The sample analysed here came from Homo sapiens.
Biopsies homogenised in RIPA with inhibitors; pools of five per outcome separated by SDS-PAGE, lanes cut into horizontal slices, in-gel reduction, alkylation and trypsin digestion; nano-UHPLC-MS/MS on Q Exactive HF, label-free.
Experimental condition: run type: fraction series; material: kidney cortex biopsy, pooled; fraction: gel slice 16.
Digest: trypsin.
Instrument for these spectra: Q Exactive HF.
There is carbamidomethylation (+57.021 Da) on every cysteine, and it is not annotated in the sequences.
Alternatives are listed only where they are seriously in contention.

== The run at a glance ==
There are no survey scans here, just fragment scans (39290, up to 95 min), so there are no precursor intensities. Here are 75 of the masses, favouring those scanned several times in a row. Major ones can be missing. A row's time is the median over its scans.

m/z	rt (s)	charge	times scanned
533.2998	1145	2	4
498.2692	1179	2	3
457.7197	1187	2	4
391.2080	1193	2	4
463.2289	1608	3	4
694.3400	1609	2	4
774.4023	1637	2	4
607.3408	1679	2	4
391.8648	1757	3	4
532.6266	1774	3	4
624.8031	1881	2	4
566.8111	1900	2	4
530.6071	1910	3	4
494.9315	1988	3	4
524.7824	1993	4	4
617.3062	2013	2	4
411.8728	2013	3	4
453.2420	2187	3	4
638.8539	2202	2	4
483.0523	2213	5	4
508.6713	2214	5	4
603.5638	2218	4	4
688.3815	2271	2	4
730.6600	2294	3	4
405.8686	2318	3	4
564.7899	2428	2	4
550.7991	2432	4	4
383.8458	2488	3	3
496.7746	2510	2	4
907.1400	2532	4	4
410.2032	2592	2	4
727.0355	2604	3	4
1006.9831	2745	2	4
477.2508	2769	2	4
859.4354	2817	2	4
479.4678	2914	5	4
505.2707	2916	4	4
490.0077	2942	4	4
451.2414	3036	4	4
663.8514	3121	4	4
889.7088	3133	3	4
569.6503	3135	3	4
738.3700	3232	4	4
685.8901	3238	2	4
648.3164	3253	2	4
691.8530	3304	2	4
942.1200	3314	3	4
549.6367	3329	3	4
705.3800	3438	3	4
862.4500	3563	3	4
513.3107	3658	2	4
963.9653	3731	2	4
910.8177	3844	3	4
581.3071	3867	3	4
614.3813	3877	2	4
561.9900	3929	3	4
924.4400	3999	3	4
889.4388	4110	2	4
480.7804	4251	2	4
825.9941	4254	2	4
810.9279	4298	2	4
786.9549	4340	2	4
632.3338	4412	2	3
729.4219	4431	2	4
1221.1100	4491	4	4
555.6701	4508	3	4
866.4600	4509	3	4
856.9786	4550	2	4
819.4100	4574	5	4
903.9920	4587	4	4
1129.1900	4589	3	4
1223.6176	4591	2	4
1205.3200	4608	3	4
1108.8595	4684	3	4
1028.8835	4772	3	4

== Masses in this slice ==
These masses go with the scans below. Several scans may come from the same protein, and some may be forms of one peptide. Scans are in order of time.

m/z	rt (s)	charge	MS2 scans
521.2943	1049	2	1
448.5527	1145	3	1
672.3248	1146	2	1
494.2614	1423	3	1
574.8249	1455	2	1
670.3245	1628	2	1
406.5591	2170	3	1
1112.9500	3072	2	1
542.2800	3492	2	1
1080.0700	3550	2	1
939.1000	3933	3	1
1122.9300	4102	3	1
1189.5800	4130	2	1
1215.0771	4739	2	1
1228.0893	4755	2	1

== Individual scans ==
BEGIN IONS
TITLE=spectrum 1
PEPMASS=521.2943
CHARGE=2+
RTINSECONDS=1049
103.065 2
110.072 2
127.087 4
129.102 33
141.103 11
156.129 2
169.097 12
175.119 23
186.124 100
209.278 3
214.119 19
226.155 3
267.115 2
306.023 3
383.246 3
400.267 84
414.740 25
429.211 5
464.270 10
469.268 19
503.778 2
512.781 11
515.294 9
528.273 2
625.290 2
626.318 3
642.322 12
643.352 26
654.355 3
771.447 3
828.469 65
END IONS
Peak identities: 175.119 [y1 +R], 400.267 [y3 +PK], 515.294 [y4 +D], 643.352 [y5 +Q], 771.447 [y6 +K], 828.469 [y7 +G], 414.740 [y7++], 464.270 [y8++ +V], 214.119 [b2 +NV], 642.322 [b6], 625.290 [b6-NH3], 186.124 [a2], 512.781 [precursor-NH3++], 226.155 [internal-PK], 429.211 [internal-GKQD]
Proposed peptide: NVGKQDPKR
Confidence: firm
Also possible: none
Source protein: 26S proteasome non-ATPase regulatory subunit 14 (PSMD14, O00487)

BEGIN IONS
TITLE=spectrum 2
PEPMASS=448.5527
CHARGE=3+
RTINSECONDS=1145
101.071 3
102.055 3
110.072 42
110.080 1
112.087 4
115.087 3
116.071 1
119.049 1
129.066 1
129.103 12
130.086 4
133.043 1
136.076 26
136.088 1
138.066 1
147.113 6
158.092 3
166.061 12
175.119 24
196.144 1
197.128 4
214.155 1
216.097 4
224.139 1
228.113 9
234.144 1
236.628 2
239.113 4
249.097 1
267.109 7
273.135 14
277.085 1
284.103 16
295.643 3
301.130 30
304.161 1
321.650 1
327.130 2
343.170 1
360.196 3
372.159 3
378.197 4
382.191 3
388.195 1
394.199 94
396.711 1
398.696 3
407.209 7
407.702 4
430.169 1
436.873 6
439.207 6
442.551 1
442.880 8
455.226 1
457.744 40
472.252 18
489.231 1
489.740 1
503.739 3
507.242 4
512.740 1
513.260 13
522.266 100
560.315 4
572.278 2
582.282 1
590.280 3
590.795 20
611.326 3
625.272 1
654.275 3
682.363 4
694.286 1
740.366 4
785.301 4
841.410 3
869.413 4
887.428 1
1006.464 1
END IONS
Peak identities: 175.119 [y1 +R], 304.161 [y2 +E], 472.252 [y4 +PA], 236.628 [y4++], 457.744 [y8++], 522.266 [y9++ +E], 590.795 [y10++ +H], 394.199 [y10+++], 301.130 [b2 +YH], 430.169 [b3 +E], 158.092 [y1-NH3], 455.226 [y4-NH3], 228.113 [y4-NH3++], 611.326 [y5-NH3], 682.363 [y6-NH3], 513.260 [y9-H2O++], 582.282 [y10-NH3++], 273.135 [a2], 442.551 [precursor-H2O+++], 442.880 [precursor-NH3+++], 216.097 [internal-SQ], 239.113 [internal-HE-CO], 249.097 [internal-HE-H2O], 267.109 [internal-HE], 101.071 [immonium Q], 102.055 [immonium E], 110.072 [immonium H], 112.087 [immonium R-NH3], 136.076 [immonium Y]
Proposed peptide: YHESQARPAER
Confidence: firm
Also possible: none
Source protein: Arginine-hydroxylase NDUFAF5, mitochondrial (NDUFAF5, Q5TEU4)

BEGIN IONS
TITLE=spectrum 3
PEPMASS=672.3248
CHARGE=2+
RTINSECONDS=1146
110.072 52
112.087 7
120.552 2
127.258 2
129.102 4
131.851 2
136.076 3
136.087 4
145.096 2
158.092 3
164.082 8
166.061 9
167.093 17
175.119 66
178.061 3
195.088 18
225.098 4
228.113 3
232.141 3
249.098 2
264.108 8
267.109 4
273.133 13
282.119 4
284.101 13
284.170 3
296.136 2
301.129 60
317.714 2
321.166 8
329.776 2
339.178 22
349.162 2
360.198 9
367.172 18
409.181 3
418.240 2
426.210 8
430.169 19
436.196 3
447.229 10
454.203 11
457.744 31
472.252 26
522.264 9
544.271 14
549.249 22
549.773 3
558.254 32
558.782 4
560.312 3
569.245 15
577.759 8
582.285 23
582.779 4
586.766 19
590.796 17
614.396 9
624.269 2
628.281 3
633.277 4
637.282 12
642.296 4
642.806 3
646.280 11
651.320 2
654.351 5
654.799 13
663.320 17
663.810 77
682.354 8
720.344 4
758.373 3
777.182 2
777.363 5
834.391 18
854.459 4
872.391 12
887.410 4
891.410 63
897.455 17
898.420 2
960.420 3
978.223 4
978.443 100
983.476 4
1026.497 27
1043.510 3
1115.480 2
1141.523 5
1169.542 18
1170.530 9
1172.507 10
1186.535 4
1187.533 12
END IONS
The same neutral mass as scan 2, in a different charge state and at about the same time. Recurring here: scan 2's b2, b3, y1, y4, y8++, y9++ and y10++.
Peak identities: 175.119 [y1 +R], 472.252 [y4 +PAE], 457.744 [y8++], 1043.510 [y9 +E], 522.264 [y9++], 590.796 [y10++ +H], 301.129 [b2 +YH], 430.169 [b3 +E], 872.391 [b7], 1169.542 [b10 +PAE], 158.092 [y1-NH3], 682.354 [y6-NH3], 897.455 [y8-NH3], 1026.497 [y9-NH3], 582.285 [y10-NH3++], 273.133 [a2], 663.320 [precursor-H2O++], 663.810 [precursor-NH3++], 249.098 [internal-HE-H2O], 267.109 [internal-HE], 110.072 [immonium H], 112.087 [immonium R-NH3], 136.076 [immonium Y]
Proposed peptide: YHESQARPAER
Confidence: good
Also possible: none
Source protein: Arginine-hydroxylase NDUFAF5, mitochondrial (NDUFAF5, Q5TEU4)
Likely interfering peptide: ATGHSGGGCISQGR [z=2] - 232.141 [y2], 360.198 [y3], 367.172 [b4], 447.229 [y4], 454.203 [b5], 560.312 [y5], 720.344 [y6], 777.363 [y7], 834.391 [y8], 891.410 [y9], 978.443 [y10]

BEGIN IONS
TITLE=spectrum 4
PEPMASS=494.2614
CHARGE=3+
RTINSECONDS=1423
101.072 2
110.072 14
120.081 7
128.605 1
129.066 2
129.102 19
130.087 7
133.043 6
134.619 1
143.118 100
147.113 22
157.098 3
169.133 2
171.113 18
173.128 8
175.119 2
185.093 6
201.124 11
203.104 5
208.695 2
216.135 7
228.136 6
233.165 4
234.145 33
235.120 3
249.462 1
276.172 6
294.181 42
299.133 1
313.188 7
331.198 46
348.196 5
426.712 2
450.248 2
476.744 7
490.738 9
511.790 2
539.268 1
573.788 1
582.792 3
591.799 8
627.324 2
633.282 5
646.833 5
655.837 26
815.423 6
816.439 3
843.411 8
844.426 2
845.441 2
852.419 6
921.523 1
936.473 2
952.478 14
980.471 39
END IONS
Peak identities: 147.113 [y1 +K], 234.145 [y2 +S], 331.198 [y3 +P], 921.523 [y8], 511.790 [y9++ +T], 591.799 [y10++ +C], 627.324 [y11++ +A], 655.837 [y12++ +G], 171.113 [b2 +GL], 228.136 [b3 +G], 129.102 [y1-H2O], 130.087 [y1-NH3], 216.135 [y2-H2O], 313.188 [y3-H2O], 157.098 [y3-H2O++], 450.248 [y4-H2O], 646.833 [y12-H2O++], 143.118 [a2], 101.072 [internal-GA-CO], 129.066 [internal-GA], 185.093 [internal-PS], 235.120 [internal-HP], 110.072 [immonium H], 133.043 [immonium C(cam)]
Proposed peptide: GLGACTSRPIHPSK
Confidence: firm
Also possible: none
Source protein: NIF3-like protein 1 (NIF3L1, Q9GZT8)

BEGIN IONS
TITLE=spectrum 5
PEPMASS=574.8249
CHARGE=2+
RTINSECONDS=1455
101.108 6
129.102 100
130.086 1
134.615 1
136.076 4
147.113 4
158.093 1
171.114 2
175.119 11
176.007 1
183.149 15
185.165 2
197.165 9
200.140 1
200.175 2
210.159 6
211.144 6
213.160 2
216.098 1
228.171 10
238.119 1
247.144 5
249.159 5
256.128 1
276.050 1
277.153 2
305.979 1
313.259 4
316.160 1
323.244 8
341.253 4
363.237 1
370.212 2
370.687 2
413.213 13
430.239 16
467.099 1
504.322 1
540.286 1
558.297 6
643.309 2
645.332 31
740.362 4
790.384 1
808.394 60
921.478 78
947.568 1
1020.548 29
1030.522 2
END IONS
Peak identities: 175.119 [y1 +R], 430.239 [y4 +PSA], 558.297 [y5 +Q], 645.332 [y6 +S], 808.394 [y7 +Y], 921.478 [y8 +I], 1020.548 [y9 +V], 228.171 [b2 +KV], 341.253 [b3 +I], 504.322 [b4 +Y], 158.093 [y1-NH3], 316.160 [y3-NH3], 413.213 [y4-NH3], 540.286 [y5-H2O], 790.384 [y7-H2O], 210.159 [b2-H2O], 211.144 [b2-NH3], 323.244 [b3-H2O], 101.108 [a1], 200.175 [a2], 313.259 [a3], 185.165 [internal-VI-CO], 213.160 [internal-VI], 216.098 [internal-SQ], 238.119 [internal-PSA-H2O], 249.159 [internal-IY-CO], 256.128 [internal-PSA], 277.153 [internal-IY], 136.076 [immonium Y]
Proposed peptide: KVIYSQPSAR
Confidence: firm
Also possible: none
Source protein: Junctional adhesion molecule A (F11R, Q9Y624)

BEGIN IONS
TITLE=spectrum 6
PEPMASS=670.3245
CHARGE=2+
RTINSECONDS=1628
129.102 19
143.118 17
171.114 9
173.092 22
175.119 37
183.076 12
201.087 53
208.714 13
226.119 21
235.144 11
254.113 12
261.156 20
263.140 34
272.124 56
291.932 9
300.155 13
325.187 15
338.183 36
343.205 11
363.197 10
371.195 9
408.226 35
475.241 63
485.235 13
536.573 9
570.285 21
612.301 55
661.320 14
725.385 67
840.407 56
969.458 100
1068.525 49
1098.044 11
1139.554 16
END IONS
Peak identities: 175.119 [y1 +R], 338.183 [y2 +Y], 475.241 [y3 +H], 612.301 [y4 +H], 725.385 [y5 +L], 363.197 [y5++], 840.407 [y6 +D], 969.458 [y7 +E], 485.235 [y7++], 1068.525 [y8 +V], 1139.554 [y9 +A], 570.285 [y9++], 201.087 [b2 +EA], 272.124 [b3 +A], 371.195 [b4 +V], 183.076 [b2-H2O], 254.113 [b3-H2O], 173.092 [a2], 661.320 [precursor-H2O++], 143.118 [internal-AV-CO], 171.114 [internal-AV], 300.155 [internal-AVE]
Proposed peptide: EAAVEDLHHYR
Confidence: firm
Also possible: none
Source protein: Phosphatidylserine decarboxylase proenzyme, mitochondrial (PISD, Q9UG56)

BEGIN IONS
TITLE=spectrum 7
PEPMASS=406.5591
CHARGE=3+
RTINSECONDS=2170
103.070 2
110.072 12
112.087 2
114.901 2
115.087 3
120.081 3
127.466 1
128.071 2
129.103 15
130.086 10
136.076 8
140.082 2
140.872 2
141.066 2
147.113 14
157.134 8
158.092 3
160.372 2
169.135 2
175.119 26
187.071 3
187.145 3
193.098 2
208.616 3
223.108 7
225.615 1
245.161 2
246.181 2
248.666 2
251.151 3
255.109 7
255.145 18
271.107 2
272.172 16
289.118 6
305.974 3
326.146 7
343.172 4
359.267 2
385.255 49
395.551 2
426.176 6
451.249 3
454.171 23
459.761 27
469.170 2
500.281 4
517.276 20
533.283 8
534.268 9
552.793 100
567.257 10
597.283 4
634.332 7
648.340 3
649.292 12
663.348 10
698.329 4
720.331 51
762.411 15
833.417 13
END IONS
Peak identities: 175.119 [y1 +R], 272.172 [y2 +P], 385.255 [y3 +I], 500.281 [y4 +D], 663.348 [y5 +Y], 762.411 [y6 +V], 459.761 [y7++ +R], 517.276 [y8++ +D], 552.793 [y9++ +A], 833.417 [b7], 158.092 [y1-NH3], 255.145 [y2-NH3], 451.249 [y7-NH3++], 157.134 [a2], 187.071 [internal-AD], 343.172 [internal-ADR], 534.268 [internal-DRVY], 112.087 [immonium R-NH3], 136.076 [immonium Y]
Proposed peptide: IADRVYDIPR
Confidence: firm
Also possible: none
Source protein: Arginine-hydroxylase NDUFAF5, mitochondrial (NDUFAF5, Q5TEU4)

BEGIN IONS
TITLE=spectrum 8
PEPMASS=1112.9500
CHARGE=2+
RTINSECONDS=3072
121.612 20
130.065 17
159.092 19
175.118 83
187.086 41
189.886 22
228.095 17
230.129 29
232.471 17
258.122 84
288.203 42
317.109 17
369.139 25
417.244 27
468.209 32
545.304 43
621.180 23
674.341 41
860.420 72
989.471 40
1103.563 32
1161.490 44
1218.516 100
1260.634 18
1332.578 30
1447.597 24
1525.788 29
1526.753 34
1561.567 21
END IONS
Peak identities: 175.118 [y1 +R], 288.203 [y2 +I], 417.244 [y3 +E], 545.304 [y4 +Q], 674.341 [y5 +E], 860.420 [y6 +W], 989.471 [y7 +E], 1218.516 [y10 +GGD], 1332.578 [y11 +N], 1447.597 [y12 +D], 258.122 [b2 +AW], 230.129 [a2], 159.092 [immonium W]
Proposed peptide: AWSTGDCDNGGDEWEQEIR
Confidence: firm
Also possible: none
Source protein: Serine/threonine-protein phosphatase CPPED1 (CPPED1, Q9BRF8)

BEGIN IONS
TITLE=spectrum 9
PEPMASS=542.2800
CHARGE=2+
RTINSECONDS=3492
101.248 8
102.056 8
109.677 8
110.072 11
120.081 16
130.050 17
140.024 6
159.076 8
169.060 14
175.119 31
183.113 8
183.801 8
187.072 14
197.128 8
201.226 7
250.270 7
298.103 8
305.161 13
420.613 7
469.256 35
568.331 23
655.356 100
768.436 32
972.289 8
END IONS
Peak identities: 175.119 [y1 +R], 469.256 [y3 +FF], 655.356 [y5 +SV], 768.436 [y6 +L], 187.072 [b2 +EG], 305.161 [y2-NH3], 169.060 [b2-H2O], 298.103 [b3-H2O], 102.056 [a1], 159.076 [a2], 120.081 [immonium F]
Proposed peptide: EGELSVFFR
Confidence: firm
Also possible: none
Source protein: Ubiquitin carboxyl-terminal hydrolase MINDY-1 (MINDY1, Q8N5J2)

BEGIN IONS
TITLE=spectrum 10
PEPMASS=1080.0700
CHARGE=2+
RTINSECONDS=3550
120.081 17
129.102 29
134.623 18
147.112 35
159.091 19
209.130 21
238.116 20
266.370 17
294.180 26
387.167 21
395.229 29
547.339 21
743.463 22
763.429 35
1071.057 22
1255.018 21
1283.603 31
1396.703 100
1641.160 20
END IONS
Peak identities: 147.112 [y1 +K], 294.180 [y2 +F], 395.229 [y3 +T], 763.429 [y7], 1283.603 [b11], 1396.703 [b12 +L], 129.102 [y1-H2O], 1071.057 [precursor-H2O++], 120.081 [immonium F]
Proposed peptide: ITASYEDRVTFLPTGITFK
Confidence: good
Also possible: none
Source protein: Junctional adhesion molecule A (F11R, Q9Y624)

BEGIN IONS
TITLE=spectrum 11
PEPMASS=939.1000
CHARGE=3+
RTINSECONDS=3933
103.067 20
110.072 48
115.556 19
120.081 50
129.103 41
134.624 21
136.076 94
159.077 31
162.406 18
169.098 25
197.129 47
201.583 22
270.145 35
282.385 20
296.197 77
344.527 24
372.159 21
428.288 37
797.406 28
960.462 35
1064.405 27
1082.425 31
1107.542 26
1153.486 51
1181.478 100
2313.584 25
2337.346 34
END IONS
Peak identities: 797.406 [y6], 960.462 [y7 +Y], 1082.425 [b9], 1181.478 [b10 +V], 129.103 [y1-H2O], 1064.405 [b9-H2O], 270.145 [internal-PAT], 136.076 [immonium Y]
Proposed peptide: EMYRNEDGSVPATYQIYYMIGWK picked at isotope +1
Confidence: tentative
Also possible: EMYRNEDGSVPATYQ[+0.9840]IYYMIGWK (speculative)
The extra dalton could be deamidation or an isotope peak.
Source protein: Arginine-hydroxylase NDUFAF5, mitochondrial (NDUFAF5, Q5TEU4), if the peptide is right

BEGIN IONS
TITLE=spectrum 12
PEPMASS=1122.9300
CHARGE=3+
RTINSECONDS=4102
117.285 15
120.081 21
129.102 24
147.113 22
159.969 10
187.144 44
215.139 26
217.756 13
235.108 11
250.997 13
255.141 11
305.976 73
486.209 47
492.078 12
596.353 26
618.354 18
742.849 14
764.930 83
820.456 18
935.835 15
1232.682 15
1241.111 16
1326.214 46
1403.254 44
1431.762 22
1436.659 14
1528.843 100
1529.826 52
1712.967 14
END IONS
Peak identities: 147.113 [y1 +K], 820.456 [y7], 1232.682 [y11], 1528.843 [y14 +PAQ], 764.930 [y14++], 1712.967 [y16 +AL], 1326.214 [y26++], 1403.254 [y28++ +PG], 1431.762 [y29++ +G], 129.102 [y1-H2O], 486.209 [b7-H2O], 187.144 [internal-TI-CO], 215.139 [internal-TI], 120.081 [immonium F]
Proposed peptide: GGGGFGAGPGPGGLQSGQTIALPAQGLIEFRDALAK picked at isotope +1
Confidence: tentative
Also possible: none
Source protein: Transcriptional regulator protein Pur-beta (PURB, Q96QR8), if the peptide is right

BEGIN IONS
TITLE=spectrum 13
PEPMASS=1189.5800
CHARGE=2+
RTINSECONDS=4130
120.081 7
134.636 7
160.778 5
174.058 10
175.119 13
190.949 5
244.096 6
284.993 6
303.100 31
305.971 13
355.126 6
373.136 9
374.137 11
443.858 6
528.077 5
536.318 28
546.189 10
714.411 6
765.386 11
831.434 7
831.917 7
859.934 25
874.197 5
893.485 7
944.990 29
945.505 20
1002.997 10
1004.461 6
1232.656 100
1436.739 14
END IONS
Peak identities: none
Proposed peptide: unknown

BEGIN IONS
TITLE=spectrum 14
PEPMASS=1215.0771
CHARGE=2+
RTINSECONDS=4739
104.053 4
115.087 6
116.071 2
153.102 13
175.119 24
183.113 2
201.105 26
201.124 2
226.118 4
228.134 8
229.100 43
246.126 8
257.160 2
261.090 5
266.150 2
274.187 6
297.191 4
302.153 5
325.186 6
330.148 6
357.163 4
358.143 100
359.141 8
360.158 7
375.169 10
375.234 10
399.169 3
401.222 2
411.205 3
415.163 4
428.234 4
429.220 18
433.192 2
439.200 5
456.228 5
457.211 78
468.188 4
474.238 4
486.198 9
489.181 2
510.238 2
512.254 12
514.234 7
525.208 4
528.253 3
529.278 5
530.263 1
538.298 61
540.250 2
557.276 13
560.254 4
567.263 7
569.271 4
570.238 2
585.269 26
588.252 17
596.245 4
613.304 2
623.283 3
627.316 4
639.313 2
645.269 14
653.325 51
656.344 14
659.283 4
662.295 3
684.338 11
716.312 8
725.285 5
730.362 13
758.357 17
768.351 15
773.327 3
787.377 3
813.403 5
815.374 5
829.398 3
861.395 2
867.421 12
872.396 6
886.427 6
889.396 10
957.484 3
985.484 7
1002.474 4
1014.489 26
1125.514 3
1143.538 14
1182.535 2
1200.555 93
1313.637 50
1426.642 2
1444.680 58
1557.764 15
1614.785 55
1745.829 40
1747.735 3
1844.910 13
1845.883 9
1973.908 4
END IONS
Peak identities: 175.119 [y1 +R], 274.187 [y2 +V], 375.234 [y3 +T], 538.298 [y4 +Y], 653.325 [y5 +D], 768.351 [y6 +D], 867.421 [y7 +V], 1014.489 [y8 +F], 1143.538 [y9 +E], 1200.555 [y10 +G], 1313.637 [y11 +L], 1444.680 [y12 +M], 1557.764 [y13 +L], 1614.785 [y14 +G], 1745.829 [y15 +M], 228.134 [b3 +AGV], 325.186 [b4 +P], 456.228 [b5 +M], 585.269 [b6 +E], 684.338 [b7 +V], 815.374 [b8 +M], 872.396 [b9 +G], 985.484 [b10 +L], 257.160 [y2-NH3], 1125.514 [y9-H2O], 1182.535 [y10-H2O], 567.263 [b6-H2O], 297.191 [a4], 428.234 [a5], 557.276 [a6], 656.344 [a7], 957.484 [a10], 183.113 [internal-TV-H2O], 201.105 [internal-PM-CO], 201.124 [internal-TV], 229.100 [internal-PM], 261.090 [internal-ME], 302.153 [internal-MGL], 358.143 [internal-PME], 360.158 [internal-MEV], 401.222 [internal-VMGL], 433.192 [internal-MGLM], 457.211 [internal-VPME], 588.252 [internal-PMEVM], 645.269 [internal-PMEVMG], 104.053 [immonium M]
Proposed peptide: AGVPMEVMGLMLGEFVDDYTVR
Confidence: firm
Also possible: none
Source protein: 26S proteasome non-ATPase regulatory subunit 14 (PSMD14, O00487)

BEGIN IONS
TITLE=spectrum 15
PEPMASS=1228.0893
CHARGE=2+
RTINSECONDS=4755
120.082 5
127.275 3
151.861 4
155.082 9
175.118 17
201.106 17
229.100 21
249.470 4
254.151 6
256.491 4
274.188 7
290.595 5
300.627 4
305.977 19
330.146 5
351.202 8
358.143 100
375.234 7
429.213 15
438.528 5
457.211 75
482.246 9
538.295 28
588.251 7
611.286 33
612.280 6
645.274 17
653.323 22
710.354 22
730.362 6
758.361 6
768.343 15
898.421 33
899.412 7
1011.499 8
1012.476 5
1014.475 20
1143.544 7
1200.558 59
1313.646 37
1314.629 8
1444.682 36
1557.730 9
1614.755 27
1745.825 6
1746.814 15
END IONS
Relative to scan 14, this peptide measures about 26.02 Da heavier. Recurring here: scan 14's y6, y8, y9, y10, y11, y12, y14 and y15. Moved by the same mass: scan 14's b3 to 254.151, b4 to 351.202, b5 to 482.246, b6 to 611.286, b7 to 710.354.
Peak identities: 175.118 [y1 +R], 274.188 [y2 +V], 375.234 [y3 +T], 538.295 [y4 +Y], 653.323 [y5 +D], 768.343 [y6 +D], 1014.475 [y8 +FV], 1143.544 [y9 +E], 1200.558 [y10 +G], 1313.646 [y11 +L], 1444.682 [y12 +M], 1614.755 [y14 +GL], 1745.825 [y15 +M], 155.082 [b2 +[+26.0157]-AG], 254.151 [b3 +V], 351.202 [b4 +P], 482.246 [b5 +M], 611.286 [b6 +E], 710.354 [b7 +V], 898.421 [b9 +MG], 1011.499 [b10 +L], 201.106 [internal-PM-CO], 229.100 [internal-PM], 358.143 [internal-PME], 457.211 [internal-VPME], 588.251 [internal-PMEVM], 645.274 [internal-PMEVMG], 120.082 [immonium F]
Proposed peptide: [+26.0157]-AGVPMEVMGLMLGEFVDDYTVR
Confidence: good
Also possible: none
Source protein: 26S proteasome non-ATPase regulatory subunit 14 (PSMD14, O00487)

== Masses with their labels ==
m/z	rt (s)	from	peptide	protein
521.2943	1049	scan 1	NVGKQDPKR	PSMD14
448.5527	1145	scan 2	YHESQARPAER	NDUFAF5
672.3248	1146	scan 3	YHESQARPAER	NDUFAF5
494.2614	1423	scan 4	GLGACTSRPIHPSK	NIF3L1
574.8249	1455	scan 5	KVIYSQPSAR	F11R
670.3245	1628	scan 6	EAAVEDLHHYR	PISD
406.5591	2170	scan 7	IADRVYDIPR	NDUFAF5
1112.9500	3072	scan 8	AWSTGDCDNGGDEWEQEIR	CPPED1
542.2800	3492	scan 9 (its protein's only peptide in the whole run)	EGELSVFFR	MINDY1 (rests on one peptide)
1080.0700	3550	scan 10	ITASYEDRVTFLPTGITFK	F11R
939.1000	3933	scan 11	EMYRNEDGSVPATYQIYYMIGWK picked at isotope +1 (uncertain)	NDUFAF5, if the peptide is right
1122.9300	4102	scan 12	GGGGFGAGPGPGGLQSGQTIALPAQGLIEFRDALAK picked at isotope +1 (uncertain)	PURB, if the peptide is right
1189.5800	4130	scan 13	unlabelled	-
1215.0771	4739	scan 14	AGVPMEVMGLMLGEFVDDYTVR	PSMD14
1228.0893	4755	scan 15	[+26.0157]-AGVPMEVMGLMLGEFVDDYTVR	PSMD14

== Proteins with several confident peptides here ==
- Scans 1, 14 and 15: 2 peptides of 26S proteasome non-ATPase regulatory subunit 14 (PSMD14, O00487). These scans cover residues 47-68 and 274-282 of its 310 residues.
- Scans 2, 3 and 7: 2 peptides of Arginine-hydroxylase NDUFAF5, mitochondrial (NDUFAF5, Q5TEU4). These scans cover residues 79-88 and 311-321 of its 345 residues. Scan 11 may belong here too.
- Scans 5 and 10: 2 peptides of Junctional adhesion molecule A (F11R, Q9Y624). These scans cover residues 79-97 and 277-286 of its 299 residues.